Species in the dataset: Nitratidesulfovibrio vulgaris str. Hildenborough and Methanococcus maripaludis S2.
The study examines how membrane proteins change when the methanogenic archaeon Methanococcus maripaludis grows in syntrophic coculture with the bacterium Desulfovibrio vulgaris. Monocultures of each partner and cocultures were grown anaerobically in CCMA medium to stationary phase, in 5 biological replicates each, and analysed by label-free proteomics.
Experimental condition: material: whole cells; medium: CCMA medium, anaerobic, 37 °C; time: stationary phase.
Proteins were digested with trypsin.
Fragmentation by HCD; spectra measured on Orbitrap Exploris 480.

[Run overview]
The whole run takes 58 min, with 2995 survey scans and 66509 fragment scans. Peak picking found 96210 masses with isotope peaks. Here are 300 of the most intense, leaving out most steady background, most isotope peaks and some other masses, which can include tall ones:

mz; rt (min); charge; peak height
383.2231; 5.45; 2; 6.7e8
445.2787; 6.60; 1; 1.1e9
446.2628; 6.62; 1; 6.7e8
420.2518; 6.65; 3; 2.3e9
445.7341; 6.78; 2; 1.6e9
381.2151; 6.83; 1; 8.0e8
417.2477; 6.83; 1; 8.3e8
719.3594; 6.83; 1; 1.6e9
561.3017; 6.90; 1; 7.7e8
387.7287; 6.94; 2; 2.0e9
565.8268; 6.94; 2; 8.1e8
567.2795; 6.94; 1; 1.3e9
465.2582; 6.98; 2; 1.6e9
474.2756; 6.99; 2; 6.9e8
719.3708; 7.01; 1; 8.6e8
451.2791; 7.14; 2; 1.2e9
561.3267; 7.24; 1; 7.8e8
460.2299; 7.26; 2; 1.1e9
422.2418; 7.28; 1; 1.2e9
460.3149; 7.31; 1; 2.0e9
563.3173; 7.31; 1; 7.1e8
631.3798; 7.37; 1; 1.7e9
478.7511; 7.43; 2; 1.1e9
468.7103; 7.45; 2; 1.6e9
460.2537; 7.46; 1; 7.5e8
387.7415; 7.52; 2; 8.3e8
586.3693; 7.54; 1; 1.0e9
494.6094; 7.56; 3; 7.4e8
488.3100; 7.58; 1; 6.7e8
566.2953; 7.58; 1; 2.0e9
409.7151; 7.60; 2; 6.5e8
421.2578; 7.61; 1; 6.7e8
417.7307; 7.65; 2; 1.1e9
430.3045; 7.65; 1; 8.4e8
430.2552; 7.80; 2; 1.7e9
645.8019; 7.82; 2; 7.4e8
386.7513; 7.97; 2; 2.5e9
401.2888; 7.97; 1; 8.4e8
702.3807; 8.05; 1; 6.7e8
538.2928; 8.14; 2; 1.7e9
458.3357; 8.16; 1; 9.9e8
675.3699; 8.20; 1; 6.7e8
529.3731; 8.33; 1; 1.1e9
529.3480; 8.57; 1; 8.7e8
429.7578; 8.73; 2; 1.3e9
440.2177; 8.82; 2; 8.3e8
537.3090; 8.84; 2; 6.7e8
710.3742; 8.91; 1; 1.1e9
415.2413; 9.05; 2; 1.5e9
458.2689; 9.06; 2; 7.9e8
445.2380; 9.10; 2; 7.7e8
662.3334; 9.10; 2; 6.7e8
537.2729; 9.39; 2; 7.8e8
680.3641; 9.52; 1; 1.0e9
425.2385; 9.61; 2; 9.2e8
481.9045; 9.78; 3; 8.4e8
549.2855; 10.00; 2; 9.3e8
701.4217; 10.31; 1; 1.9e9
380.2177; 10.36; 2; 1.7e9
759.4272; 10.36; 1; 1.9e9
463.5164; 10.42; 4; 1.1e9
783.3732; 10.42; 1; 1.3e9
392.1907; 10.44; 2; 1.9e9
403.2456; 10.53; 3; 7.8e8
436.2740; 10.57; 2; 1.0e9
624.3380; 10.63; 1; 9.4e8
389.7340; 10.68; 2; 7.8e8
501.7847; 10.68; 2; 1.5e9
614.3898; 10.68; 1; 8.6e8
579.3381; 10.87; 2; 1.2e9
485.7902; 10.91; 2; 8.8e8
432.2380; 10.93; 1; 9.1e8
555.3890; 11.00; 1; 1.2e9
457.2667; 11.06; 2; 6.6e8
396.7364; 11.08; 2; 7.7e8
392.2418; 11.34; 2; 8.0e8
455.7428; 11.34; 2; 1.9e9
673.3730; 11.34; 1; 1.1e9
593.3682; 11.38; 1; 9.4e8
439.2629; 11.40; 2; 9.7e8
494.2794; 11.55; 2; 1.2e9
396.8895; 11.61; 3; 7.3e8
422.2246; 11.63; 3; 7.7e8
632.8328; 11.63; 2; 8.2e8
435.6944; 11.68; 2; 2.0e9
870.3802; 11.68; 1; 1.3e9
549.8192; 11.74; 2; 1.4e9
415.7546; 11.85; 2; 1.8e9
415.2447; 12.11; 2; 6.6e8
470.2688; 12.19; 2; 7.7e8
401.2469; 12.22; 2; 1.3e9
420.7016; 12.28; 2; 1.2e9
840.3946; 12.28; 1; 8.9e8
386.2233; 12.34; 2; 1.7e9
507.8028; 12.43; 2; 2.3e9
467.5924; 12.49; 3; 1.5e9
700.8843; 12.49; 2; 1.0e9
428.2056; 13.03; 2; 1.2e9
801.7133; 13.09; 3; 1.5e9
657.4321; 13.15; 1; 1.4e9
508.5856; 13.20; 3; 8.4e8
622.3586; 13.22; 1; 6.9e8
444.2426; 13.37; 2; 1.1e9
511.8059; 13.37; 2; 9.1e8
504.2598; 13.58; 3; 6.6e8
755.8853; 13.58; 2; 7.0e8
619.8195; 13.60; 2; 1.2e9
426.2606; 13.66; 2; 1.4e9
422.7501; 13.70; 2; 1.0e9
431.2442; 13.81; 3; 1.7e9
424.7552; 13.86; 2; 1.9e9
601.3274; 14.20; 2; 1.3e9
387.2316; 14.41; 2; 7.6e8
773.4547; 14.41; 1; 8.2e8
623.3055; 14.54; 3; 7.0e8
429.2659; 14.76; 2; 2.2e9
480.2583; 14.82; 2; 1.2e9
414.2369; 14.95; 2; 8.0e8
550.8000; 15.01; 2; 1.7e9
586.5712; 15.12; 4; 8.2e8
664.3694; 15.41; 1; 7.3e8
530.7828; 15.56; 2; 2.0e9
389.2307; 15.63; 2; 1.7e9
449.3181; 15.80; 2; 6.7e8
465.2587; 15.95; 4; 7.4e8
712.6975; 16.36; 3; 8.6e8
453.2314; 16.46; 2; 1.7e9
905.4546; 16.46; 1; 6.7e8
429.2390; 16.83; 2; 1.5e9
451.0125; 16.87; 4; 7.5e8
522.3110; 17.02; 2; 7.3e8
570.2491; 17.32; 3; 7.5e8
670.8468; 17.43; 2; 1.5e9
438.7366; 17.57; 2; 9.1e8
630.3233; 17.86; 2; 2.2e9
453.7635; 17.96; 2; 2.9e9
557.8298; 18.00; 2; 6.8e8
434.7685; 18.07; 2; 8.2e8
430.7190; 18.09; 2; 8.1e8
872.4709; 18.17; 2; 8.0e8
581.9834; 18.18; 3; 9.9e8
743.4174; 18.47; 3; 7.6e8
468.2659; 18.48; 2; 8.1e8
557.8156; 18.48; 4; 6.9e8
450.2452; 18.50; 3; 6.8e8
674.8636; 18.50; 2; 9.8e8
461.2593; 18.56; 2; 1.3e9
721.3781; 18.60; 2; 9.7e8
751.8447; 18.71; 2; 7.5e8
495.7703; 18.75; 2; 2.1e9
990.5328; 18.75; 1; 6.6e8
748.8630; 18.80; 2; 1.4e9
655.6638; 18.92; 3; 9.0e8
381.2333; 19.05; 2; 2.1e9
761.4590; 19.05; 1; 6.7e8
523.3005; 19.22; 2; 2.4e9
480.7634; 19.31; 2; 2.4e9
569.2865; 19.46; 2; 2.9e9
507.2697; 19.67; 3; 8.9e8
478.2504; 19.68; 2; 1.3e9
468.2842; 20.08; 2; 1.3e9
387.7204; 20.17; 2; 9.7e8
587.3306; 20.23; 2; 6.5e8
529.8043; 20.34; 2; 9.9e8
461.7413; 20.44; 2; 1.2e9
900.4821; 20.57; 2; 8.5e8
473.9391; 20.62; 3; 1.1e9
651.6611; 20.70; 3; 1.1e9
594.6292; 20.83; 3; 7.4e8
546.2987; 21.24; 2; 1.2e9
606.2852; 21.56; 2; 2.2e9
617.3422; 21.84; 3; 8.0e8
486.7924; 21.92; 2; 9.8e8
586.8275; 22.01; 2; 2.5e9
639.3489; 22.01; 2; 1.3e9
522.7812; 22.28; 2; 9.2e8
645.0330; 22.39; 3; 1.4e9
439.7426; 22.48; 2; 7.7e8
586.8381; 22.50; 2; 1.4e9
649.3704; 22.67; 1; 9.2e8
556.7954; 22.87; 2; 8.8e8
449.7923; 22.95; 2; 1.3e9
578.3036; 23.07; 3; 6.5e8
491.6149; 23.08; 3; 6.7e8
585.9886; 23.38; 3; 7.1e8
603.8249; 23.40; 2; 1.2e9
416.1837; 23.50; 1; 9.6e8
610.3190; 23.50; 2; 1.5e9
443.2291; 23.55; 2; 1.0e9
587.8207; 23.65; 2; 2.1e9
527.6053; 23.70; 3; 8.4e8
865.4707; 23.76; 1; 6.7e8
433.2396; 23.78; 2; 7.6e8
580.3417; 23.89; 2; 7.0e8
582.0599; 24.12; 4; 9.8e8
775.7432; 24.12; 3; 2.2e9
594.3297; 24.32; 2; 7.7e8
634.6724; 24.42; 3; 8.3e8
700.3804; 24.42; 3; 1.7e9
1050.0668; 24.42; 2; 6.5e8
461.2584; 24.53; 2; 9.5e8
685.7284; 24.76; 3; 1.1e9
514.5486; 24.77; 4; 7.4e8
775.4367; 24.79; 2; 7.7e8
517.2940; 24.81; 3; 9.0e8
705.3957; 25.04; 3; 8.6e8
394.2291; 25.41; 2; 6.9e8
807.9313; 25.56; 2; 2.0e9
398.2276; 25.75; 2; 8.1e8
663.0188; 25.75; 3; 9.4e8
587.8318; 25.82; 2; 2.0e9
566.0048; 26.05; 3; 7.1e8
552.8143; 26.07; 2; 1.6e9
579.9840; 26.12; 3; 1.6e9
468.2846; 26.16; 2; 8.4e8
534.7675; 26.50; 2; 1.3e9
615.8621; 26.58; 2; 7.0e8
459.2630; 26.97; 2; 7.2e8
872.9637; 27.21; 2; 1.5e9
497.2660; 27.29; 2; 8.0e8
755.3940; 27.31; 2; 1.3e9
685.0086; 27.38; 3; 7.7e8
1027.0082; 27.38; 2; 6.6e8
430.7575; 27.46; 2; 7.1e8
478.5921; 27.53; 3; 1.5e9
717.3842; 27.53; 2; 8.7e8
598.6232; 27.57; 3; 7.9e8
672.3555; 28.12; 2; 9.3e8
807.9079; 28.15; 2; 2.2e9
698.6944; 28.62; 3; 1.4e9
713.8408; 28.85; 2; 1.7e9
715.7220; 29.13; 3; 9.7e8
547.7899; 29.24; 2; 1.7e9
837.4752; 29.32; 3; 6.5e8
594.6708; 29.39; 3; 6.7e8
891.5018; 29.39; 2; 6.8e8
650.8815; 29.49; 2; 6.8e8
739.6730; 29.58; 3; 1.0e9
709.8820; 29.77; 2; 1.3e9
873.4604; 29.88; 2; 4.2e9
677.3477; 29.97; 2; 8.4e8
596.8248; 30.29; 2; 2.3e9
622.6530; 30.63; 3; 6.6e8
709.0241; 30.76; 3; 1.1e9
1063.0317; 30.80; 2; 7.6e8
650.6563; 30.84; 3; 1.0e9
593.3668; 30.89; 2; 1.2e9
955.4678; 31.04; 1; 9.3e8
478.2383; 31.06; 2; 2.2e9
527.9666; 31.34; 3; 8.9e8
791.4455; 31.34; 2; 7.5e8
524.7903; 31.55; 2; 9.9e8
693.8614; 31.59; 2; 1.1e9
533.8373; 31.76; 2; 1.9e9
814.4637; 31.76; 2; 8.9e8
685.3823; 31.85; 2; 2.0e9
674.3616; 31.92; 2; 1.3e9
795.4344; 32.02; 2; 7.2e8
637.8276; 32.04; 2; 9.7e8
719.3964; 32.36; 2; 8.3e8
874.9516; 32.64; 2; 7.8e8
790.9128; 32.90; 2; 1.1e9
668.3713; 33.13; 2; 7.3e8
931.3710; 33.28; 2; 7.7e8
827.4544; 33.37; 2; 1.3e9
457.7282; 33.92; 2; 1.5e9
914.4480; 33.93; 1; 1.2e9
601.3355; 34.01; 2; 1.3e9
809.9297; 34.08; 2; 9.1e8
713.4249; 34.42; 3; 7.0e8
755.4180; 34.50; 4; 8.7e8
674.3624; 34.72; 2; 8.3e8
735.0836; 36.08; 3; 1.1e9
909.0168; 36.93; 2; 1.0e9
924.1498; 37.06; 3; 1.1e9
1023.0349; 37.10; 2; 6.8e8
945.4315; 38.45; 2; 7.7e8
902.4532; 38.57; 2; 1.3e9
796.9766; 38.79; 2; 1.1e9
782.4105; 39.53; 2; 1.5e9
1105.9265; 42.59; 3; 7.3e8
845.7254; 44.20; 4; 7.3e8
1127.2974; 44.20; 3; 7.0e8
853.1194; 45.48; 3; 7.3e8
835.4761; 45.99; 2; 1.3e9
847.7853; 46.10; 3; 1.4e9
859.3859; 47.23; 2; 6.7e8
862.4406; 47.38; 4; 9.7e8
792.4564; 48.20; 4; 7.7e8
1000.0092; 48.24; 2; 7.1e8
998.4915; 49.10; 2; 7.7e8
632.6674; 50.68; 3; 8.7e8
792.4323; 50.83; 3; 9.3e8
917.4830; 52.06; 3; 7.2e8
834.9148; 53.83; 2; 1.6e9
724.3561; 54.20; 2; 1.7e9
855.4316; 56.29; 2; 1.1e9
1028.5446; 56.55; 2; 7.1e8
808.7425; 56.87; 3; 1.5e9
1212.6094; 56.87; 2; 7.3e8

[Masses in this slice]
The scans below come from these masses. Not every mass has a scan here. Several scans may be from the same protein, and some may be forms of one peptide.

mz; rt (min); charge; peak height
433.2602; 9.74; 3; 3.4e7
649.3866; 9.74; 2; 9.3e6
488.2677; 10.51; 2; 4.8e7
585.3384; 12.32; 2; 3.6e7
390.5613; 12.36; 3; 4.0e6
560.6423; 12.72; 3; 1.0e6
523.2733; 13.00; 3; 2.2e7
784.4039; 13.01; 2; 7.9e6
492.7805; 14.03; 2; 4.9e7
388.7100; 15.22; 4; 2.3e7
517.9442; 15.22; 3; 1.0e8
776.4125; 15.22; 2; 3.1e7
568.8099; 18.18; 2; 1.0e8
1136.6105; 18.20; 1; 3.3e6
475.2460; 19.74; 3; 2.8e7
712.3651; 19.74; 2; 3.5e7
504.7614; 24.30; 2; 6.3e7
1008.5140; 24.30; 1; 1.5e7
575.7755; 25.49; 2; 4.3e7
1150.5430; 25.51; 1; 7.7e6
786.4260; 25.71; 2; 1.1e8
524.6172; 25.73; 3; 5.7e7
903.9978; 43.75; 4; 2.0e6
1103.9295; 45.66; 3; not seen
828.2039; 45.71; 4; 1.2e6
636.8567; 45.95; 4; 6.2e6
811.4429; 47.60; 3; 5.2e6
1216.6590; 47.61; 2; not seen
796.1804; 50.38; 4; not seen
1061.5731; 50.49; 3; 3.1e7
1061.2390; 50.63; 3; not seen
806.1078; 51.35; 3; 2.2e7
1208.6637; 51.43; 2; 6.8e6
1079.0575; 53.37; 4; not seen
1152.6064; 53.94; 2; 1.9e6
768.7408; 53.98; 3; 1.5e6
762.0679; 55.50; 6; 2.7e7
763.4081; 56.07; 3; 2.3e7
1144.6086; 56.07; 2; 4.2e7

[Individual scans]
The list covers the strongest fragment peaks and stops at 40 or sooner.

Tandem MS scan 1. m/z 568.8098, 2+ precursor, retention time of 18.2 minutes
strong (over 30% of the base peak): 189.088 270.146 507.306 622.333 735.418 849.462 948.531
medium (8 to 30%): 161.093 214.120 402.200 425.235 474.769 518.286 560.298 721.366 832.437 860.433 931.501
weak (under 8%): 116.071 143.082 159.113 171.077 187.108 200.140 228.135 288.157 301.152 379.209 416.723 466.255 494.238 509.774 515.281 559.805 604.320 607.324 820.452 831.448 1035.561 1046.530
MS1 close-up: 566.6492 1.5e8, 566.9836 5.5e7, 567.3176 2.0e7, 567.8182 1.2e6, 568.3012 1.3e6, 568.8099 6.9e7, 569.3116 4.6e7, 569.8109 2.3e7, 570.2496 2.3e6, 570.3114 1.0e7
Best hit: TSVNLDGFRK, secure
Interpreted peaks:
y4 507.306
y5 622.333
y6 735.418
y7 849.462
y7(2+) 425.235
y8 948.531
y8(2+) 474.769
y9 1035.561
y9(2+) 518.286
b2 189.088
b3 288.157
b4 402.200
b5 515.281
y5-H2O 604.320
y7-H2O 831.448
y7-NH3 832.437
y7-NH3(2+) 416.723
y8-NH3 931.501
y8-NH3(2+) 466.255
y9-NH3(2+) 509.774
b2-H2O 171.077
b3-H2O 270.146
a2 161.093
parent-H2O(2+) 559.805
parent-NH3(2+) 560.298
internal SV-CO 159.113
internal SV 187.108
internal NL-CO 200.140
internal VN 214.120
internal NL 228.135
internal SVN 301.152

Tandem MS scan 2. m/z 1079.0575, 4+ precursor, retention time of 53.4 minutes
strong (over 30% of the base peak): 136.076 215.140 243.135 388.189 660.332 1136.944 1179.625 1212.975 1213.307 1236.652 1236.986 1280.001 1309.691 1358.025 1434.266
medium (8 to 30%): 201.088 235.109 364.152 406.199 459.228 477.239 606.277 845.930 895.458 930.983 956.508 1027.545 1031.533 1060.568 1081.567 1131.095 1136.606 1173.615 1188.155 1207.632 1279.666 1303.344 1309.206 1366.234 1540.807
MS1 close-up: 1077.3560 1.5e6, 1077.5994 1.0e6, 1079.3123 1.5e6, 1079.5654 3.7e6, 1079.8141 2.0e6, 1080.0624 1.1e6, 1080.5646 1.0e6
Best hit: EIYAEATQDLVNVHINEIVTSLAVSPLSRIDFDGGELER, probable
Interpreted peaks:
y6 660.332
y7(2+) 388.189
y15(2+) 845.930
y16(2+) 895.458
y17(2+) 930.983
y20(2+) 1081.567
y21(2+) 1131.095
y26(2+) 1434.266
y26(3+) 956.508
y28(2+) 1540.807
y28(3+) 1027.545
y29(3+) 1060.568
y31(3+) 1136.606
y33(3+) 1212.975
y34(3+) 1236.652
y35(3+) 1279.666
y36(3+) 1303.344
b2 243.135
b3 406.199
b4 477.239
b5 606.277
b4-H2O 459.228
a2 215.140
internal AE 201.088
internal YA 235.109
internal YAE 364.152
imm Y 136.076
y31(3+) M+1 1136.944
y33(3+) M+1 1213.307
y34(3+) M+1 1236.986
y35(3+) M+1 1280.001

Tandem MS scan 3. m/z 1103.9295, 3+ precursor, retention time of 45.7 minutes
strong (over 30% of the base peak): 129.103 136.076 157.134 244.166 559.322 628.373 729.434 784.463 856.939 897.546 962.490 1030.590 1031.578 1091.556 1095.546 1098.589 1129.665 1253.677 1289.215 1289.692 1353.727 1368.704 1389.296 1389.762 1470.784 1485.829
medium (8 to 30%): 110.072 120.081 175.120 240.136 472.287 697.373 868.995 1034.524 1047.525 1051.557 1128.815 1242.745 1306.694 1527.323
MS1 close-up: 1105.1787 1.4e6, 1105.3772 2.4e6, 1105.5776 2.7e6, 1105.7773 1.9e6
Best hit: KEIYAEATQDLVNVHINEIVTSLAVSPLSR, probable
Interpreted peaks:
y1 175.120
y4 472.287
y5 559.322
y7 729.434
y10 1030.590
y11 1129.665
y12 1242.745
y14 1485.829
b9 1034.524
b2-H2O 240.136
imm H 110.072
imm Y 136.076

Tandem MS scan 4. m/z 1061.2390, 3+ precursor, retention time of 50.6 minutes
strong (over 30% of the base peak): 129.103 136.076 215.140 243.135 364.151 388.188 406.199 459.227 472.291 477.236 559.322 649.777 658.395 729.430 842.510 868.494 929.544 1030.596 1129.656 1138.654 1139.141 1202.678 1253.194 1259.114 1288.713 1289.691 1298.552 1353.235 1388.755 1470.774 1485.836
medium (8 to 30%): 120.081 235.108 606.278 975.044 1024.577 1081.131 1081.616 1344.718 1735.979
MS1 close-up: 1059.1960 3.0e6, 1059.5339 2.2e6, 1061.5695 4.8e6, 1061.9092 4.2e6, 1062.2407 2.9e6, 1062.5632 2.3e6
Compared with scan 3, the neutral mass is about 128.07 Da lighter. Shared peaks include scan 3's y4, y5, y7, y10, y11 and y14.
Best hit: EIYAEATQDLVNVHINEIVTSLAVSPLSR, secure
Interpreted peaks:
y4 472.291
y5 559.322
y6 658.395
y7 729.430
y8 842.510
y9 929.544
y10 1030.596
y11 1129.656
y14 1485.836
y16 1735.979
y16(2+) 868.494
y18(2+) 975.044
y19(2+) 1024.577
y20(2+) 1081.131
y21(2+) 1138.654
y22(2+) 1202.678
y23(2+) 1253.194
y24(2+) 1288.713
y25(2+) 1353.235
y26(2+) 1388.755
b2 243.135
b3 406.199
b4 477.236
b5 606.278
y25-NH3(2+) 1344.718
b3-H2O 388.188
b4-H2O 459.227
a2 215.140
internal YA 235.108
internal YAE 364.151
imm Y 136.076

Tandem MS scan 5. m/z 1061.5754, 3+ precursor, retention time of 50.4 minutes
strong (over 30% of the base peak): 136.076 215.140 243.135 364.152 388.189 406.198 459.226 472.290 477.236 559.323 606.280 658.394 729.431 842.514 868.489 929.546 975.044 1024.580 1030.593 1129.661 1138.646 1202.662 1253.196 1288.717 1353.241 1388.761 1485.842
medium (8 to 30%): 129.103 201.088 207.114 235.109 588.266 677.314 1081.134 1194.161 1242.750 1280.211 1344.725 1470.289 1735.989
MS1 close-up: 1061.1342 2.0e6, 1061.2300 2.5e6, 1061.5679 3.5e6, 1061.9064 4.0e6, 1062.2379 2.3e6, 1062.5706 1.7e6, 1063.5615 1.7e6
Best hit: EIYAEATQDLVNVHINEIVTSLAVSPLSR selected as M+1, secure
Interpreted peaks:
y4 472.290
y5 559.323
y6 658.394
y7 729.431
y8 842.514
y9 929.546
y10 1030.593
y11 1129.661
y12 1242.750
y14 1485.842
y16 1735.989
y16(2+) 868.489
y18(2+) 975.044
y19(2+) 1024.580
y20(2+) 1081.134
y21(2+) 1138.646
y22(2+) 1202.662
y23(2+) 1253.196
y24(2+) 1288.717
y25(2+) 1353.241
y26(2+) 1388.761
y27(2+) 1470.289
b2 243.135
b3 406.198
b4 477.236
b5 606.280
b6 677.314
y22-NH3(2+) 1194.161
y24-NH3(2+) 1280.211
y25-NH3(2+) 1344.725
b3-H2O 388.189
b4-H2O 459.226
b5-H2O 588.266
a2 215.140
internal AE 201.088
internal YA-CO 207.114
internal YA 235.109
internal YAE 364.152
imm Y 136.076

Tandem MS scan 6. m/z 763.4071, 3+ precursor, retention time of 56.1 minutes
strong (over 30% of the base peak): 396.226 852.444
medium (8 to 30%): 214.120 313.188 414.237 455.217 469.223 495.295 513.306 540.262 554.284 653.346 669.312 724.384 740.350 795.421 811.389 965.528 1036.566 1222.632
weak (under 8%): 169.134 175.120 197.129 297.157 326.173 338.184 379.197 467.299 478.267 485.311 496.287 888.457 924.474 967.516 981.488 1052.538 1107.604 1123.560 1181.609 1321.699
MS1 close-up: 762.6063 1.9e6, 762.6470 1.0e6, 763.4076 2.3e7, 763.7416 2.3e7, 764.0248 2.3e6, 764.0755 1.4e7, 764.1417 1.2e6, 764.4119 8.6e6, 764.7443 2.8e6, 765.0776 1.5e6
Best hit: VNVTVPVEEVDAALGAAIAMYR, secure
Interpreted peaks:
y1 175.120
y2 338.184
y3 469.223
y4 540.262
y5 653.346
y6 724.384
y7 795.421
y8 852.444
y9 965.528
y10 1036.566
y11 1107.604
y12 1222.632
y13 1321.699
y17(2+) 888.457
b2 214.120
b3 313.188
b4 414.237
b5 513.306
b9 967.516
b11 1181.609
b4-H2O 396.226
b5-H2O 495.295
a5 485.311
internal VP-CO 169.134
internal VP 197.129
internal PVE 326.173
internal PVEE 455.217
internal PVEEV 554.284
internal PVEEVD 669.312

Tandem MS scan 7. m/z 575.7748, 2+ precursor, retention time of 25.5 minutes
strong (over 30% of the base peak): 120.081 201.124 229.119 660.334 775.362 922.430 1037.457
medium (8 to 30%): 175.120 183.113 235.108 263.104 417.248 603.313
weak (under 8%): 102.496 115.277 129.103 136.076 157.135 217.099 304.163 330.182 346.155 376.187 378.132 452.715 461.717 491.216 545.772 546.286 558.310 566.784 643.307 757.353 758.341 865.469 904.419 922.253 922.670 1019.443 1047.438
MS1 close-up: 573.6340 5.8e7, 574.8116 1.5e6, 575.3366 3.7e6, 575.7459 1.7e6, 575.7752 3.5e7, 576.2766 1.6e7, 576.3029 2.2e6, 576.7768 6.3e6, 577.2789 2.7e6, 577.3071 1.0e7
Best hit: IDFDGGELER, secure
Interpreted peaks:
y1 175.120
y2 304.163
y3 417.248
y4 546.286
y5 603.313
y6 660.334
y7 775.362
y8 922.430
y8(2+) 461.717
y9 1037.457
b2 229.119
b3 376.187
b4 491.216
y6-NH3 643.307
y7-H2O 757.353
y7-NH3 758.341
y8-H2O 904.419
y8-H2O(2+) 452.715
y9-H2O 1019.443
a2 201.124
internal DF-CO 235.108
internal DF 263.104
internal DFD 378.132
imm F 120.081

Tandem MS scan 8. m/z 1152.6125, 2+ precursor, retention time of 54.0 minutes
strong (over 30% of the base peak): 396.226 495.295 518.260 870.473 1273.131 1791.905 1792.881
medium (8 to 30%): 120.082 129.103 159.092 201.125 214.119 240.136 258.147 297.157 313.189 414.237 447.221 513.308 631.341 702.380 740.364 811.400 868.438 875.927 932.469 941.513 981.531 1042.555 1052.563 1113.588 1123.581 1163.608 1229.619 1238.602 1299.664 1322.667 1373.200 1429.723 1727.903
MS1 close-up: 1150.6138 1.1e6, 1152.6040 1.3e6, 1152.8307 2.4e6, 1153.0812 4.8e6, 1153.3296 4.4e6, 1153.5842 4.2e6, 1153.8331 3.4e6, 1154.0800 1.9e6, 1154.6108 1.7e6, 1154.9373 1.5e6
Relative to scan 6, the neutral mass is about 16.01 Da heavier. Shared peaks include scan 6's b2, b3, b4 and b5. Moved by the same mass: that scan's y8 to 868.438, y9 to 981.531, y10 to 1052.563.
Best hit: VNVTVPVEEVDAALGAAIAM(+15.99)YR, secure
Interpreted peaks:
y6 740.364
y7 811.400
y8 868.438
y9 981.531
y10 1052.563
y11 1123.581
y12 1238.602
y17 1791.905
b2 214.119
b3 313.189
b4 414.237
b5 513.308
y17-CH4SO 1727.903
b4-H2O 396.226
b5-H2O 495.295
b11-H2O 1163.608

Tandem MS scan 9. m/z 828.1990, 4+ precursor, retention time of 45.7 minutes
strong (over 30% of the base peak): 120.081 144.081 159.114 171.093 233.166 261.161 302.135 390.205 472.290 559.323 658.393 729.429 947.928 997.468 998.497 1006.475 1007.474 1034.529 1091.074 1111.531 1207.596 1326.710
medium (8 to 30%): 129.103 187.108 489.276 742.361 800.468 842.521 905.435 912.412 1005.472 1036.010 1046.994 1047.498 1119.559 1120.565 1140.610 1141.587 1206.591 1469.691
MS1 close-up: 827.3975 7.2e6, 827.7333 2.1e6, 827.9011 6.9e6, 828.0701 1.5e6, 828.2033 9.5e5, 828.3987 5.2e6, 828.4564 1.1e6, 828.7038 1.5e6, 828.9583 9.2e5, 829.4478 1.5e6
Same neutral mass as scan 3, at another charge and at about the same time. Recurring here: scan 3's b9, y4, y5 and y7.
Best hit: KEIYAEATQDLVNVHINEIVTSLAVSPLSR, probable
Interpreted peaks:
y4 472.290
y5 559.323
y6 658.393
y7 729.429
y8 842.521
b9 1034.529
b19(2+) 1091.074
b20(2+) 1140.610
b24(2+) 1326.710
internal EAT 302.135

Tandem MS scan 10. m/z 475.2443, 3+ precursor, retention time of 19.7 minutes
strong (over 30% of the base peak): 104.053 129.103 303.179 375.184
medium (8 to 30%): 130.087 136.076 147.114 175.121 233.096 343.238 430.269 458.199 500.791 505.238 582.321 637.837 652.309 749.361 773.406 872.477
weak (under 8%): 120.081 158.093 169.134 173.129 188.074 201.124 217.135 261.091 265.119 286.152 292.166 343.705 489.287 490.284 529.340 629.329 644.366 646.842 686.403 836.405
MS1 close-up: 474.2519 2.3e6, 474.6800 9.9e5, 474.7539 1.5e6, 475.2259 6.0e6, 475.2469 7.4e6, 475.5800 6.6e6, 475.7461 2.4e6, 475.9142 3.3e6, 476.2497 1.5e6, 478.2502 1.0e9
Best hit: MEYKVEDVSPVK, secure
Interpreted peaks:
y1 147.114
y3 343.238
y4 430.269
y5 529.340
y6 644.366
y7 773.406
y8 872.477
y9(2+) 500.791
y10(2+) 582.321
y11(2+) 646.842
b2 261.091
y1-H2O 129.103
y1-NH3 130.087
y11-H2O(2+) 637.837
a2 233.096
imm M 104.053
imm Y 136.076

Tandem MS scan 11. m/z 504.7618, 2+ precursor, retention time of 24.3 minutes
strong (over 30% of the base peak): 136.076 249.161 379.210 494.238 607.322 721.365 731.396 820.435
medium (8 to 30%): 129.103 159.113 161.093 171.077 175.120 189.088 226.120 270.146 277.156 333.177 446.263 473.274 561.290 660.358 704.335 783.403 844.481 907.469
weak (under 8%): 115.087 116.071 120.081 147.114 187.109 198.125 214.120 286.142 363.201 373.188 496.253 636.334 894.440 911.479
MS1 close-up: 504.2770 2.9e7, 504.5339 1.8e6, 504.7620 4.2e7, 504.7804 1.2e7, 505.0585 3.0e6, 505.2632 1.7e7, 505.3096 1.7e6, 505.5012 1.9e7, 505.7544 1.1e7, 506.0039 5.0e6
Compared with scan 1, this peptide measures about 128.10 Da lighter. Recurring here: scan 1's b2. Shifted by that mass: that scan's y4 to 379.210 (y3 here), y5 to 494.238 (y4 here), y6 to 607.322 (y5 here), y7 to 721.365 (y6 here), y8 to 820.435 (y7 here).
Best hit: TSVNLDGFR, secure
Interpreted peaks:
y1 175.120
y3 379.210
y4 494.238
y5 607.322
y6 721.365
y7 820.435
y8 907.469
b2 189.088
y6-NH3 704.335
b2-H2O 171.077
b3-H2O 270.146
a2 161.093
parent-NH3(2+) 496.253
internal SV-CO 159.113
internal SV 187.109
internal VN 214.120
internal LDG 286.142
imm F 120.081
Likely co-fragmented peptide: YLAVDLGEK/2 at m/z 504.28, with y1 147.114, b2 277.156, y3 333.177, y4 446.263, y5 561.290, y6 660.358, y7 731.396, y8 844.481

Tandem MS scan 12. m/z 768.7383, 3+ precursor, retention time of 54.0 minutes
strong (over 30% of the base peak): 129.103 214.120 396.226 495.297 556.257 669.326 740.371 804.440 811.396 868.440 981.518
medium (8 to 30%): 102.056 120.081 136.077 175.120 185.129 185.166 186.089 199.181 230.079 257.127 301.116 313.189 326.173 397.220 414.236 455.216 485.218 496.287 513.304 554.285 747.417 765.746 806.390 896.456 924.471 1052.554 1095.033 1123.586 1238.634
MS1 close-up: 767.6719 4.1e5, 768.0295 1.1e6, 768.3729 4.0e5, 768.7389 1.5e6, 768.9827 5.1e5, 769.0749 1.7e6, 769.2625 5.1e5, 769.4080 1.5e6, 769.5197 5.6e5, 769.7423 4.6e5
The same neutral mass as scan 8, in a different charge state and at about the same time. The peaks in common include scan 8's b3, b4, b5, y6, y8, y9, y10 and y11.
Best hit: VNVTVPVEEVDAALGAAIAM(+15.99)YR, secure
Interpreted peaks:
y1 175.120
y3 485.218
y4 556.257
y6 740.371
y8 868.440
y9 981.518
y10 1052.554
y11 1123.586
y12 1238.634
y17(2+) 896.456
b2 214.120
b3 313.189
b4 414.236
b5 513.304
y7-CH4SO 747.417
y8-CH4SO 804.440
b4-H2O 396.226
b5-H2O 495.297
internal AL 185.129
internal PVE 326.173
internal PVEE 455.216
internal PVEEV 554.285
imm E 102.056
imm Y 136.077

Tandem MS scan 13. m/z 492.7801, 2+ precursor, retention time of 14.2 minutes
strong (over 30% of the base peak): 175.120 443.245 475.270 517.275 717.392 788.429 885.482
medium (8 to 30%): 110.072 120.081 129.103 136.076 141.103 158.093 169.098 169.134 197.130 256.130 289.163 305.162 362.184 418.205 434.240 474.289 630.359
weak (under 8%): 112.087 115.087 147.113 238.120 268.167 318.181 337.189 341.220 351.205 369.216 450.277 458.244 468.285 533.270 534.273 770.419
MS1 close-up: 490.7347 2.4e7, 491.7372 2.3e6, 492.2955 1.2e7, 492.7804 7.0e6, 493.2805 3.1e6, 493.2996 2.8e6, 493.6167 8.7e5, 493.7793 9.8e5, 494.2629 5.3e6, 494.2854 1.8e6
Best hit: VPASIVENR, secure
Interpreted peaks:
y1 175.120
y2 289.163
y3 418.205
y4 517.275
y5 630.359
y6 717.392
y7 788.429
y8 885.482
y8(2+) 443.245
b2 197.130
b3 268.167
b5 468.285
y1-NH3 158.093
y7-H2O 770.419
y8-H2O(2+) 434.240
b4-H2O 337.189
b5-H2O 450.277
a2 169.134
internal PA-CO 141.103
internal PA 169.098
internal PAS-H2O 238.120
internal PAS 256.130
internal PASI 369.216
imm R-NH3 112.087

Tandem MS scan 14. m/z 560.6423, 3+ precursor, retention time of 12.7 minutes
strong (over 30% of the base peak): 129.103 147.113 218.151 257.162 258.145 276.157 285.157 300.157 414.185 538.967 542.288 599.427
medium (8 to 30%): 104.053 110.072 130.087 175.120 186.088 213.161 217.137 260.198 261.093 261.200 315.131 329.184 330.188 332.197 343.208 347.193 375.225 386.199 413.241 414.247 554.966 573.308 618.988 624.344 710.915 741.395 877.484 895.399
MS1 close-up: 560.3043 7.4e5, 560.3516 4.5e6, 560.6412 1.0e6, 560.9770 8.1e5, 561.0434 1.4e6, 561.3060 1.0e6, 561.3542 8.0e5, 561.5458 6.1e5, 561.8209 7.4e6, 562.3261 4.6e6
Relative to scan 10, the neutral mass is about 256.19 Da heavier. The peaks in common include that scan's b2 and y1. Moved by the same mass: that scan's y3 to 599.427 (y5 here).
Best hit: MEYKVEDVSPVKKK, probable
Interpreted peaks:
y1 147.113
y5 599.427
b2 261.093
b7 895.399
y1-H2O 129.103
y1-NH3 130.087
parent-NH3(3+) 554.966
imm M 104.053

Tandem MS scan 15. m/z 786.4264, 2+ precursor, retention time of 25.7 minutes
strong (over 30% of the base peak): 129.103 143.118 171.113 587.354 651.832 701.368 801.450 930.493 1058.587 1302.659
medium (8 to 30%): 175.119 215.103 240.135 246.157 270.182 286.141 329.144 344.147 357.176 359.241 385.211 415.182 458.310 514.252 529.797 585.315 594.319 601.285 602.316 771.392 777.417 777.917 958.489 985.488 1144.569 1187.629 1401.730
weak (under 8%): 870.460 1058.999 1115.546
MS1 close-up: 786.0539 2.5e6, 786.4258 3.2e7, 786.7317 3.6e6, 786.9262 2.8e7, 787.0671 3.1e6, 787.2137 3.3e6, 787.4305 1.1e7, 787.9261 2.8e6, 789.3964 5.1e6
Best hit: AVVDEKEVDEVIAR, secure
Interpreted peaks:
y1 175.119
y2 246.157
y3 359.241
y4 458.310
y5 587.354
y7 801.450
y8 930.493
y9 1058.587
y9(2+) 529.797
y10 1187.629
y10(2+) 594.319
y11 1302.659
y11(2+) 651.832
y12 1401.730
y12(2+) 701.368
b2 171.113
b3 270.182
b4 385.211
b5 514.252
b7 771.392
b8 870.460
b9 985.488
y10-H2O(2+) 585.315
a2 143.118
parent-H2O(2+) 777.417
internal VD 215.103
internal VDE 344.147
parent-H2O(2+) M+1 777.917
Likely co-fragmented peptide: AVDAAWGAEVPSAAEK/2 at m/z 786.39, with b3 286.141, b4 357.176, y6 602.316, y10 958.489, y11 1144.569

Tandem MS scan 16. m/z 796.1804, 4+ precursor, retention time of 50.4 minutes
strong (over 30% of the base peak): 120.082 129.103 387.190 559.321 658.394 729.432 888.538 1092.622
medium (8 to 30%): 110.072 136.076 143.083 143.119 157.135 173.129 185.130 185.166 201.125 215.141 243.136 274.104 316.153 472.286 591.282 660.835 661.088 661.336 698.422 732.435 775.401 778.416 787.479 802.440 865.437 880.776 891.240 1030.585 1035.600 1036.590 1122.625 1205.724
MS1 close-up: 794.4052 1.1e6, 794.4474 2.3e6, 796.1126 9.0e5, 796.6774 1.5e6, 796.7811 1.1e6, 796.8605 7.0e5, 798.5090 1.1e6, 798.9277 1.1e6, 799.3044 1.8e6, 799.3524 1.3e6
The same neutral mass as scan 4, at another charge and at about the same time. Shared peaks include scan 4's b2, y4, y5, y6, y7 and y10.
Best hit: EIYAEATQDLVNVHINEIVTSLAVSPLSR, uncertain
Interpreted peaks:
y4 472.286
y5 559.321
y6 658.394
y7 729.432
y10 1030.585
b2 243.136
a2 215.141
imm H 110.072
imm Y 136.076

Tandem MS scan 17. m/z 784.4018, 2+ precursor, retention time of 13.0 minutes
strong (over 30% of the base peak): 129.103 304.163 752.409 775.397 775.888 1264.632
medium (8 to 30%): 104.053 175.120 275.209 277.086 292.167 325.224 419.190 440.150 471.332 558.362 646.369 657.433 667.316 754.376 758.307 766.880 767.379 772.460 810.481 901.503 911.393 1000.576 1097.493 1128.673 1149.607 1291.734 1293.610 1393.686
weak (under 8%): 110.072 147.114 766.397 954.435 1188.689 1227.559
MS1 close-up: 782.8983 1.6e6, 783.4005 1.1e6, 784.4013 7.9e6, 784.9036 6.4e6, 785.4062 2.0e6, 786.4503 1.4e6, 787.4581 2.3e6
Best hit: M(+15.99)EYKVEDVSPVKK, probable
Interpreted peaks:
y1 147.114
y2 275.209
y4 471.332
y5 558.362
y6 657.433
y7 772.460
y8 901.503
y9 1000.576
y10 1128.673
y11 1291.734
y11(2+) 646.369
b2 277.086
b3 440.150
b5 667.316
b7 911.393
b9 1097.493
b11 1293.610
y1-H2O 129.103
parent-CH4SO(2+) 752.409
parent-H2O(2+) 775.397
parent-NH3(2+) 775.888
internal YK 292.167
internal PVK 325.224
imm M 104.053

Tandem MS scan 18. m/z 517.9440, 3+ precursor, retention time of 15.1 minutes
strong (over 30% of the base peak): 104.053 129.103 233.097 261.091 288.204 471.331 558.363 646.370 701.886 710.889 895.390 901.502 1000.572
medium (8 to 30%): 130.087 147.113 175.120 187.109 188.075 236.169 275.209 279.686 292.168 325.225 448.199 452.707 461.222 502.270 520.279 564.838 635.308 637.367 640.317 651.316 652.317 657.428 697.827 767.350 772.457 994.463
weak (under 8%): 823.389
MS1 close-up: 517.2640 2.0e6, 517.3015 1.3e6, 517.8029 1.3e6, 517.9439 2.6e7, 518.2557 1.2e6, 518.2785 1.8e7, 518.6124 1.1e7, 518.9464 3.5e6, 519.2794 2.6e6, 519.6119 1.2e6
Relative to scan 17, this peptide measures about 15.98 Da lighter. The peaks in common include that scan's y2, y4, y5, y6, y7, y8, y9 and y11(2+).
Best hit: MEYKVEDVSPVKK, secure
Interpreted peaks:
y1 147.113
y2 275.209
y4 471.331
y4(2+) 236.169
y5 558.363
y5(2+) 279.686
y6 657.428
y7 772.457
y8 901.502
y9 1000.572
y10(2+) 564.838
y11(2+) 646.370
y12(2+) 710.889
b2 261.091
b5 651.316
b7 895.390
b7(2+) 448.199
b8 994.463
y1-H2O 129.103
y1-NH3 130.087
y11-H2O(2+) 637.367
y12-H2O(2+) 701.886
a2 233.097
internal VS 187.109
internal YK 292.168
internal PVK 325.225
internal EYKV 520.279
imm M 104.053

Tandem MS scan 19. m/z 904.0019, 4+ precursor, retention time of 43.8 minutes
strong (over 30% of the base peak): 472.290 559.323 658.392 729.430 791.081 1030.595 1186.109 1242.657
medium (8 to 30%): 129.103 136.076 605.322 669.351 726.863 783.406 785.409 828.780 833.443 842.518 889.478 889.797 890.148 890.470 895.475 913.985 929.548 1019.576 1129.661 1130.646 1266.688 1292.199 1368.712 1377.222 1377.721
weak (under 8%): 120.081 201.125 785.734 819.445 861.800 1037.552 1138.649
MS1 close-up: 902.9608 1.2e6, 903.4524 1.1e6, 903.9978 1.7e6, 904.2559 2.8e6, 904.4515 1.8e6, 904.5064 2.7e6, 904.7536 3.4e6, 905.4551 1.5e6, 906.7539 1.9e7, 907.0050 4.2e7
Compared with scan 9, this peptide measures about 303.21 Da heavier. Shared peaks include that scan's y4, y5, y6, y7 and y8. Moved by the same mass, divided by the ion's charge: scan 9's b19(2+) to 1242.657 (b21(2+) here), b20(2+) to 1292.199 (b22(2+) here).
Best hit: FRKEIYAEATQDLVNVHINEIVTSLAVSPLSR, probable
Interpreted peaks:
y4 472.290
y5 559.323
y6 658.392
y7 729.430
y8 842.518
y9 929.548
y10 1030.595
y11 1129.661
y21(2+) 1138.649
b8 1037.552
b10(2+) 605.322
b11(2+) 669.351
b12(2+) 726.863
b13(2+) 783.406
b20(2+) 1186.109
b20(3+) 791.081
b21(2+) 1242.657
b21(3+) 828.780
b22(2+) 1292.199
b22(3+) 861.800
b23(3+) 895.475
b6-H2O 819.445
b24-H2O(2+) 1377.222
b24-NH3(2+) 1377.721
internal VT 201.125
imm F 120.081
imm Y 136.076

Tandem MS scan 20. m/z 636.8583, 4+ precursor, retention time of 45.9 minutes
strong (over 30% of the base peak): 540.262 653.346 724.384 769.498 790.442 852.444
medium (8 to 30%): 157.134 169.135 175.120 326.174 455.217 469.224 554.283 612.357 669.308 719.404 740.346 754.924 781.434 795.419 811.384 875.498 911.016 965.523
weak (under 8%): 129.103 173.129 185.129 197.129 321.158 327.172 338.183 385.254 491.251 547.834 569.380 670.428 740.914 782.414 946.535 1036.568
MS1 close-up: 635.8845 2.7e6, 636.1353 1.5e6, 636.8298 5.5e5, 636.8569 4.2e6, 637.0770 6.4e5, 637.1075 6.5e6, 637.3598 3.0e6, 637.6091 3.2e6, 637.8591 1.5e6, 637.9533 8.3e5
Relative to scan 6, the neutral mass is about 256.20 Da heavier. The peaks in common include that scan's y3, y4, y5, y6, y7, y8, y9 and y10. Shifted by that mass: scan 6's b3 to 569.380 (b5 here), b4 to 670.428 (b6 here), b5 to 769.498 (b7 here).
Best hit: KKVNVTVPVEEVDAALGAAIAMYR, secure
Interpreted peaks:
y1 175.120
y2 338.183
y3 469.224
y4 540.262
y5 653.346
y6 724.384
y7 795.419
y8 852.444
y9 965.523
y10 1036.568
b2(2+) 129.103
b5 569.380
b6 670.428
b7 769.498
b7(2+) 385.254
b10(2+) 547.834
b11(2+) 612.357
b13(2+) 719.404
b14(2+) 754.924
b15(2+) 790.442
b17(2+) 875.498
b18(2+) 911.016
b19(2+) 946.535
y2-NH3 321.158
b15-H2O(2+) 781.434
internal AL-CO 157.134
internal VP-CO 169.135
internal AL 185.129
internal VP 197.129
internal PVE 326.174
internal PVEE 455.217
internal PVEEV 554.283
internal PVEEVD 669.308

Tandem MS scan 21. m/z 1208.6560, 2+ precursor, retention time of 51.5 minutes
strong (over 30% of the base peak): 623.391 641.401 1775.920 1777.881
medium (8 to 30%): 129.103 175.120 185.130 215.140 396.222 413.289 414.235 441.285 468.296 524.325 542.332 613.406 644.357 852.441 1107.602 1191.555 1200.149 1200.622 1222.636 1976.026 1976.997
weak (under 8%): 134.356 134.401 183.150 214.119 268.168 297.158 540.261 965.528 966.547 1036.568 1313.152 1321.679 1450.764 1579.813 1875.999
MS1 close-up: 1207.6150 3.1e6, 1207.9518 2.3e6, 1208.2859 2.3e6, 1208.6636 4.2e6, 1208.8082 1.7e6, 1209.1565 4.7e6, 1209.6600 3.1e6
Relative to scan 6, this peptide measures about 128.10 Da heavier. The peaks in common include scan 6's y1, y4, y8, y9, y10, y11, y12 and y13. Moved by the same mass: scan 6's b3 to 441.285 (b4 here), b4 to 542.332 (b5 here), b5 to 641.401 (b6 here).
Best hit: KVNVTVPVEEVDAALGAAIAMYR, secure
Interpreted peaks:
y1 175.120
y4 540.261
y8 852.441
y9 965.528
y10 1036.568
y11 1107.602
y12 1222.636
y13 1321.679
y14 1450.764
y17 1775.920
y19 1976.026
b4 441.285
b5 542.332
b6 641.401
b5-H2O 524.325
b6-H2O 623.391
a4 413.289
a6 613.406
parent-NH3(2+) 1200.149
internal AL 185.130
internal VN 214.119
internal VNVT 414.235

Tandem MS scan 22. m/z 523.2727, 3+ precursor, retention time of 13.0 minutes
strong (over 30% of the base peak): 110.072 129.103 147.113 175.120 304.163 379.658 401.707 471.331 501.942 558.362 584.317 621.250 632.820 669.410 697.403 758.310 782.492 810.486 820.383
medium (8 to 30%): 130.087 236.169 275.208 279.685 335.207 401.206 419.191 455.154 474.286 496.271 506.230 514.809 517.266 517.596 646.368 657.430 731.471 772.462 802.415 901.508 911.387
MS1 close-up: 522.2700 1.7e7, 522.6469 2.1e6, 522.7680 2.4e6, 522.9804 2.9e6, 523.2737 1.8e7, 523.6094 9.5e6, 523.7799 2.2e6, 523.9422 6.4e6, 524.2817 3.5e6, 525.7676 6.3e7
Same neutral mass as scan 17, at another charge and at about the same time. The peaks in common include scan 17's y1, y2, y4, y5, y6, y7, y8 and y11(2+).
Best hit: M(+15.99)EYKVEDVSPVKK, probable
Interpreted peaks:
y1 147.113
y2 275.208
y4 471.331
y4(2+) 236.169
y5 558.362
y5(2+) 279.685
y6 657.430
y7 772.462
y8 901.508
y11(2+) 646.368
b7 911.387
y1-H2O 129.103
y1-NH3 130.087
parent-CH4SO(3+) 501.942
parent-H2O(3+) 517.266
parent-NH3(3+) 517.596
Likely co-fragmented peptide: AIRENLLHSDDER/3 at m/z 523.27, with y1 175.120, y2 304.163, y3 419.191, b5 584.317, y5 621.250, b6 697.403, y6 758.310, b7 810.486

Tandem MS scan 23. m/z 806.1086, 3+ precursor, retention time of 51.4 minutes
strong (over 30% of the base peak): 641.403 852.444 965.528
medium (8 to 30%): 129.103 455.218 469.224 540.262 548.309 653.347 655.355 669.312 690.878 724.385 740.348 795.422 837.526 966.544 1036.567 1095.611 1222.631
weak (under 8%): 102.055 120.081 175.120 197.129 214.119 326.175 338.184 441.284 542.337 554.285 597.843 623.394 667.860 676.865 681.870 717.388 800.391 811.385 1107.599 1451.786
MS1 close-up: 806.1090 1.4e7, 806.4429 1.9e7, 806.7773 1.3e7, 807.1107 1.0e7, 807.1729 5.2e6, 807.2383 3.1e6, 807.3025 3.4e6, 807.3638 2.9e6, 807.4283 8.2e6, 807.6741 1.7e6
The same neutral mass as scan 21, at another charge and at about the same time. Recurring here: scan 21's b6, y1, y4, y8, y9, y10, y11 and y12.
Best hit: KVNVTVPVEEVDAALGAAIAMYR, secure
Interpreted peaks:
y1 175.120
y2 338.184
y3 469.224
y4 540.262
y5 653.347
y6 724.385
y7 795.422
y8 852.444
y9 965.528
y10 1036.567
y11 1107.599
y12 1222.631
b4 441.284
b5 542.337
b6 641.403
b8 837.526
b10 1095.611
b10(2+) 548.309
b11(2+) 597.843
b12(2+) 655.355
b13(2+) 690.878
b14 1451.786
b6-H2O 623.394
b13-H2O(2+) 681.870
b14-H2O(2+) 717.388
internal VP 197.129
internal VN 214.119
internal PVE 326.175
internal PVEE 455.218
internal PVEEV 554.285
internal PVEEVD 669.312
imm E 102.055

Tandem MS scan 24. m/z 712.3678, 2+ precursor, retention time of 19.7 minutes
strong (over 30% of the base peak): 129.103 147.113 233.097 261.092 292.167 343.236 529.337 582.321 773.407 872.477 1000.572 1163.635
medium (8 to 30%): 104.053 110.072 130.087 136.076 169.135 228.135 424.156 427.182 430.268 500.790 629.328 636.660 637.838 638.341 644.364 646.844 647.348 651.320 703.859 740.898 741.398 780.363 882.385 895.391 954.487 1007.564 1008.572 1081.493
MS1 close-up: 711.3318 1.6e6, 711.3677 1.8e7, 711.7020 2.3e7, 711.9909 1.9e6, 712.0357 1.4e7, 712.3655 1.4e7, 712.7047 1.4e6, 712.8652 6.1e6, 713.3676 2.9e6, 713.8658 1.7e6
The same neutral mass as scan 10, at another charge and at about the same time. The peaks in common include that scan's y4, y5, y6, y7, y8, y9(2+), y10(2+) and y11(2+).
Best hit: MEYKVEDVSPVK, secure
Interpreted peaks:
y1 147.113
y3 343.236
y4 430.268
y5 529.337
y6 644.364
y7 773.407
y8 872.477
y9 1000.572
y9(2+) 500.790
y10 1163.635
y10(2+) 582.321
y11(2+) 646.844
b2 261.092
b3 424.156
b5 651.320
b6 780.363
b7 895.391
b9 1081.493
y1-H2O 129.103
y1-NH3 130.087
y11-H2O(2+) 637.838
a2 233.097
internal YK 292.167
imm M 104.053
imm Y 136.076
y11-H2O(2+) M+1 638.341
y11(2+) M+1 647.348

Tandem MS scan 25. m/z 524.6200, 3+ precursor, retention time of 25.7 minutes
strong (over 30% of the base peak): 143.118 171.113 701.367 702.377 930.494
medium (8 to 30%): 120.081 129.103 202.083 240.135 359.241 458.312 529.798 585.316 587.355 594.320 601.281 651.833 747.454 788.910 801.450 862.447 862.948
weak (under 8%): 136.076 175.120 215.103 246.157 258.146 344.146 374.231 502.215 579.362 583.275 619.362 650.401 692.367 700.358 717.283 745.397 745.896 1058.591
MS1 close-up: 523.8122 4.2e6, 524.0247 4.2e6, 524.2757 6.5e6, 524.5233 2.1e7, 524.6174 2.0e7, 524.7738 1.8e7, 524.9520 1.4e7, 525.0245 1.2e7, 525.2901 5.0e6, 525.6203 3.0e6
The same neutral mass as scan 15, in a different charge state and at about the same time. Recurring here: that scan's y5, y7, y8, y9, y9(2+), y10(2+), y11(2+) and y12(2+).
Best hit: AVVDEKEVDEVIAR, secure
Interpreted peaks:
y1 175.120
y2 246.157
y3 359.241
y4 458.312
y5 587.355
y6 702.377
y7 801.450
y8 930.494
y9 1058.591
y9(2+) 529.798
y10(2+) 594.320
y11(2+) 651.833
y12(2+) 701.367
b2 171.113
y10-H2O(2+) 585.316
y12-H2O(2+) 692.367
a2 143.118
internal VD 215.103
internal EK-H2O 240.135
internal EK 258.146
internal VDE 344.146
internal DEKE 502.215

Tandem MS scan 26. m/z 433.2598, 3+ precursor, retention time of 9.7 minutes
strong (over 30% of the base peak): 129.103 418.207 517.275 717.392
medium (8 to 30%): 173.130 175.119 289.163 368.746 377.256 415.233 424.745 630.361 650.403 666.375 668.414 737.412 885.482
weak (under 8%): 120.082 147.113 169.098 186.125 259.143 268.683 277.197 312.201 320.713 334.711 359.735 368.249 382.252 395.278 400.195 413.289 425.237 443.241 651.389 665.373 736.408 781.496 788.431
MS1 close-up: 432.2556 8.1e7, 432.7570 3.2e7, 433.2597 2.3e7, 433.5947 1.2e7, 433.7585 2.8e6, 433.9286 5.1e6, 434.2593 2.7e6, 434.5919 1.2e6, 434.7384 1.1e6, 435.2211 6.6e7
Against scan 13, this peptide measures about 313.21 Da heavier. Recurring here: that scan's y2, y3, y4, y5, y6, y7, y8 and y8(2+). Shifted by that mass: scan 13's b5 to 781.496 (b8 here).
Best hit: KGKVPASIVENR, secure
Interpreted peaks:
y1 175.119
y2 289.163
y3 418.207
y4 517.275
y4(2+) 259.143
y5 630.361
y6 717.392
y7 788.431
y8 885.482
y8(2+) 443.241
b2 186.125
b4 413.289
b7 668.414
b7(2+) 334.711
b8 781.496
y3-H2O 400.195
b2-NH3 169.098
b4-H2O 395.278
b7-H2O 650.403
b7-NH3 651.389

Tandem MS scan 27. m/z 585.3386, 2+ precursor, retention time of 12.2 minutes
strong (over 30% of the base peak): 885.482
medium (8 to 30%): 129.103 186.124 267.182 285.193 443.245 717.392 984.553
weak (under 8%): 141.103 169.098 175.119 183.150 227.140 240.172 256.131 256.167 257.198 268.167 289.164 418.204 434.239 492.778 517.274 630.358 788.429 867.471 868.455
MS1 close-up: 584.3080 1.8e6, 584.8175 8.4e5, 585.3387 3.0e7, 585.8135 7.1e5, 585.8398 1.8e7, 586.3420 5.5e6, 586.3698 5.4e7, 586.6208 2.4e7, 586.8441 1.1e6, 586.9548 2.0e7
Compared with scan 26, this peptide measures about 128.09 Da lighter. The peaks in common include scan 26's y2, y3, y4, y5, y6, y7, y8 and y8(2+). Shifted by that mass: scan 26's b4 to 285.193 (b3 here).
Best hit: GKVPASIVENR, secure
Interpreted peaks:
y1 175.119
y2 289.164
y3 418.204
y4 517.274
y5 630.358
y6 717.392
y7 788.429
y8 885.482
y8(2+) 443.245
y9 984.553
y9(2+) 492.778
b2 186.124
b3 285.193
y8-H2O 867.471
y8-NH3 868.455
y8-H2O(2+) 434.239
b2-NH3 169.098
b3-H2O 267.182
b3-NH3 268.167
a3 257.198
internal PAS 256.131

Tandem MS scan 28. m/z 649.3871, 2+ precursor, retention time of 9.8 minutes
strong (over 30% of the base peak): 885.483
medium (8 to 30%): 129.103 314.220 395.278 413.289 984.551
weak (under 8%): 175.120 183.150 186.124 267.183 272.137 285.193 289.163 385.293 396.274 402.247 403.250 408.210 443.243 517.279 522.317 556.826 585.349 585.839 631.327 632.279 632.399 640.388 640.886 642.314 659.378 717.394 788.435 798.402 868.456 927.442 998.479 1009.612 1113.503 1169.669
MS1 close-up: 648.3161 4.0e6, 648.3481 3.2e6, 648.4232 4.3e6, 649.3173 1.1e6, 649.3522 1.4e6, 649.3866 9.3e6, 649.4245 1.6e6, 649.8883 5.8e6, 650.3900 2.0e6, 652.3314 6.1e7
Same neutral mass as scan 26, in a different charge state and at about the same time. Shared peaks include that scan's b4, y1, y2, y4, y6, y7, y8 and y8(2+).
Best hit: KGKVPASIVENR, secure
Interpreted peaks:
y1 175.120
y2 289.163
y4 517.279
y6 717.394
y7 788.435
y8 885.483
y8(2+) 443.243
y9 984.551
y10(2+) 556.826
y11 1169.669
b2 186.124
b3 314.220
b4 413.289
b10 1009.612
y2-NH3 272.137
y8-NH3 868.456
b4-H2O 395.278
a4 385.293
internal GKV 285.193

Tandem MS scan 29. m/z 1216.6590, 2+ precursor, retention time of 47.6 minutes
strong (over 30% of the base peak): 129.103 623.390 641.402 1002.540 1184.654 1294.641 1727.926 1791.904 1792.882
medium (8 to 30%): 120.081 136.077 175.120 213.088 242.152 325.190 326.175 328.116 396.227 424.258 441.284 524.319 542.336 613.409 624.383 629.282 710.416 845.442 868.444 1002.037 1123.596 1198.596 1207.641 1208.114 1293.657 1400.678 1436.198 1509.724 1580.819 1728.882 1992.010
Against scan 23, this peptide measures about 16.00 Da heavier. Recurring here: scan 23's b4, b5, b6 and y1. Moved by the same mass: that scan's y8 to 868.444, y11 to 1123.596.
Best hit: KVNVTVPVEEVDAALGAAIAM(+15.99)YR, probable
Interpreted peaks:
y1 175.120
y8 868.444
y11 1123.596
y17 1791.904
y19 1992.010
b4 441.284
b5 542.336
b6 641.402
b3-NH3 325.190
b4-NH3 424.258
b5-H2O 524.319
b6-H2O 623.390
b6-NH3 624.383
a6 613.409
parent-CH4SO(2+) 1184.654
parent-H2O(2+) 1207.641
internal ALG 242.152
internal PVE 326.175
imm Y 136.077

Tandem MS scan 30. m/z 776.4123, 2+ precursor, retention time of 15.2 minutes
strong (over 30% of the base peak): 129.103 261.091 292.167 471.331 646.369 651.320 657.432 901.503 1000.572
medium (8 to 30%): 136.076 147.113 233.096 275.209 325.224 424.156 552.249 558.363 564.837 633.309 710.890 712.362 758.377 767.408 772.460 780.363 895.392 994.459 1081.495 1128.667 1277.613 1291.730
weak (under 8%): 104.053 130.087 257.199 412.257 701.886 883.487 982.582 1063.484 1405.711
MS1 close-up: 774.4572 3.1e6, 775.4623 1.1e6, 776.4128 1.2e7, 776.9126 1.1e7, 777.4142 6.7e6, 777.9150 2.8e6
Same neutral mass as scan 18, in a different charge state and at about the same time. Recurring here: that scan's y5, y6, y7, y8, y9, y10(2+), y11(2+) and y12(2+).
Best hit: MEYKVEDVSPVKK, secure
Interpreted peaks:
y1 147.113
y2 275.209
y4 471.331
y5 558.363
y6 657.432
y7 772.460
y8 901.503
y9 1000.572
y10 1128.667
y10(2+) 564.837
y11 1291.730
y11(2+) 646.369
y12(2+) 710.890
b2 261.091
b3 424.156
b4 552.249
b5 651.320
b6 780.363
b7 895.392
b8 994.459
b9 1081.495
b11 1277.613
b12 1405.711
y1-H2O 129.103
y1-NH3 130.087
y2-H2O 257.199
y8-H2O 883.487
y12-H2O(2+) 701.886
b5-H2O 633.309
b9-H2O 1063.484
a2 233.096
parent-H2O(2+) 767.408
internal YK 292.167
internal PVK 325.224
internal SPVK 412.257
imm M 104.053
imm Y 136.076

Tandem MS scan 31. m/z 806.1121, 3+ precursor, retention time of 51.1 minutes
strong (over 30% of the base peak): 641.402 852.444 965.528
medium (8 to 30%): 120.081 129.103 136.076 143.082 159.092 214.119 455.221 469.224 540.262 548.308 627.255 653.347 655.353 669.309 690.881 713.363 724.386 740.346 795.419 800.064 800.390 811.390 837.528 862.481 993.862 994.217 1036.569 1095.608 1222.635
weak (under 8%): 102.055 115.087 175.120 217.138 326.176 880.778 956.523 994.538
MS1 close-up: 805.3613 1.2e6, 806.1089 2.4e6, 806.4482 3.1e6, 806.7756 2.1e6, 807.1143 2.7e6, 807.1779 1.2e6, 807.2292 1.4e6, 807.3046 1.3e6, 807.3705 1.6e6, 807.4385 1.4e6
Same precursor as scan 23 and at about the same time. Shared peaks include scan 23's y4, y5, y6, y7, y8, y9, y10 and y12.
Best hit: KVNVTVPVEEVDAALGAAIAMYR, probable
Interpreted peaks:
y1 175.120
y3 469.224
y4 540.262
y5 653.347
y6 724.386
y7 795.419
y8 852.444
y9 965.528
y10 1036.569
y12 1222.635
b6 641.402
b8 837.528
b10 1095.608
b10(2+) 548.308
b12(2+) 655.353
b13(2+) 690.881
internal AA-CO 115.087
internal AA 143.082
internal VN 214.119
internal PVEEVD 669.309
imm E 102.055
imm Y 136.076

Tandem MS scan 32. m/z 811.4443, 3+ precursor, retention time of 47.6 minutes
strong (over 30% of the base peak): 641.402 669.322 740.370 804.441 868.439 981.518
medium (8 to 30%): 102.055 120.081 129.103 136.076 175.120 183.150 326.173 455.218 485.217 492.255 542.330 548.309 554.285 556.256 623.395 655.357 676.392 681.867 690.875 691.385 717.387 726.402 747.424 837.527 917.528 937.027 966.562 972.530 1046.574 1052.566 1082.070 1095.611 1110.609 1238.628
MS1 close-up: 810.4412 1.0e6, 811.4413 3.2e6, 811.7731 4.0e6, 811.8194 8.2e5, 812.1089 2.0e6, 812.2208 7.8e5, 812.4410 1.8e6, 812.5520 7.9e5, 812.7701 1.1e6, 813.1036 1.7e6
Same neutral mass as scan 29, at another charge and at about the same time. Recurring here: scan 29's b5, b6, y1 and y8.
Best hit: KVNVTVPVEEVDAALGAAIAM(+15.99)YR, probable
Interpreted peaks:
y1 175.120
y3 485.217
y4 556.256
y6 740.370
y8 868.439
y9 981.518
y10 1052.566
y12 1238.628
b5 542.330
b6 641.402
b8 837.527
b9 966.562
b10 1095.611
b10(2+) 548.309
b12(2+) 655.357
b13(2+) 690.875
b14(2+) 726.402
y4-CH4SO 492.255
y8-CH4SO 804.441
y9-CH4SO 917.528
b6-H2O 623.395
b13-H2O(2+) 681.867
b14-H2O(2+) 717.387
internal PVE 326.173
internal PVEE 455.218
internal PVEEV 554.285
imm E 102.055
imm Y 136.076

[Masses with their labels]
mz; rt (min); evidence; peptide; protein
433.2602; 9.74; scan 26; KGKVPASIVENR; tig
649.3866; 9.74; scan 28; KGKVPASIVENR; tig
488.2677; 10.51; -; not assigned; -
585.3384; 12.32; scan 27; GKVPASIVENR; tig
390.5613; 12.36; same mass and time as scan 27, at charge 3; GKVPASIVENR; tig
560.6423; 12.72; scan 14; MEYKVEDVSPVKKK; tig
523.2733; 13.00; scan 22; M(+15.99)EYKVEDVSPVKK; tig
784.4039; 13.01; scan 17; M(+15.99)EYKVEDVSPVKK; tig
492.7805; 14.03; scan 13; VPASIVENR; tig
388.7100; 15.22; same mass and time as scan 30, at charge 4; MEYKVEDVSPVKK; tig
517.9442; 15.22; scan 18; MEYKVEDVSPVKK; tig
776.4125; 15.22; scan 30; MEYKVEDVSPVKK; tig
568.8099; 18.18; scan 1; TSVNLDGFRK; tig
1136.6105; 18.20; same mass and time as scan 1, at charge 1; TSVNLDGFRK; tig
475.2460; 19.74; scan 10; MEYKVEDVSPVK; tig
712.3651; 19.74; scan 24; MEYKVEDVSPVK; tig
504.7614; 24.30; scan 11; TSVNLDGFR; tig
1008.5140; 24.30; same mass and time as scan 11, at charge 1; TSVNLDGFR; tig
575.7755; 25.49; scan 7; IDFDGGELER; tig
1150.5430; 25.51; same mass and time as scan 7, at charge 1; IDFDGGELER; tig
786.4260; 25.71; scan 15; AVVDEKEVDEVIAR; tig
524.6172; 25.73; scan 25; AVVDEKEVDEVIAR; tig
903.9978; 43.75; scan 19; FRKEIYAEATQDLVNVHINEIVTSLAVSPLSR; tig
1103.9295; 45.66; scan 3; KEIYAEATQDLVNVHINEIVTSLAVSPLSR; tig
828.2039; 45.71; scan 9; KEIYAEATQDLVNVHINEIVTSLAVSPLSR; tig
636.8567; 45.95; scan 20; KKVNVTVPVEEVDAALGAAIAMYR; tig
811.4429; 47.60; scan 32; KVNVTVPVEEVDAALGAAIAM(+15.99)YR; tig
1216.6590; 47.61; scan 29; KVNVTVPVEEVDAALGAAIAM(+15.99)YR; tig
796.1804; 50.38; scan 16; EIYAEATQDLVNVHINEIVTSLAVSPLSR (uncertain); tig, if the peptide is right
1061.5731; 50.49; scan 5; EIYAEATQDLVNVHINEIVTSLAVSPLSR selected as M+1; tig
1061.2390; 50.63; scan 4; EIYAEATQDLVNVHINEIVTSLAVSPLSR; tig
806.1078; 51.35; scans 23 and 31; KVNVTVPVEEVDAALGAAIAMYR; tig
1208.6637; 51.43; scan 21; KVNVTVPVEEVDAALGAAIAMYR; tig
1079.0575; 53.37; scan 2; EIYAEATQDLVNVHINEIVTSLAVSPLSRIDFDGGELER; tig
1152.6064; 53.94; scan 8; VNVTVPVEEVDAALGAAIAM(+15.99)YR; tig
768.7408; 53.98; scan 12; VNVTVPVEEVDAALGAAIAM(+15.99)YR; tig
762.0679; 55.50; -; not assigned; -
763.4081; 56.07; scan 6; VNVTVPVEEVDAALGAAIAMYR; tig
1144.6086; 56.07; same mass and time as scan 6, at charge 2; VNVTVPVEEVDAALGAAIAMYR; tig

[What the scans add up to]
- Scans 1, 2, 3, 4, 5, 6, 7, 8, 9, 10, 11, 12, 13, 14, 15, 17, 18, 19, 20, 21, 22, 23, 24, 25, 26, 27, 28, 29, 30, 31 and 32: 17 peptides of Trigger factor (tig, Q72CE9, Nitratidesulfovibrio vulgaris). These scans cover residues 1-99 and 130-143 of its 433 residues. Scan 16 may belong here too.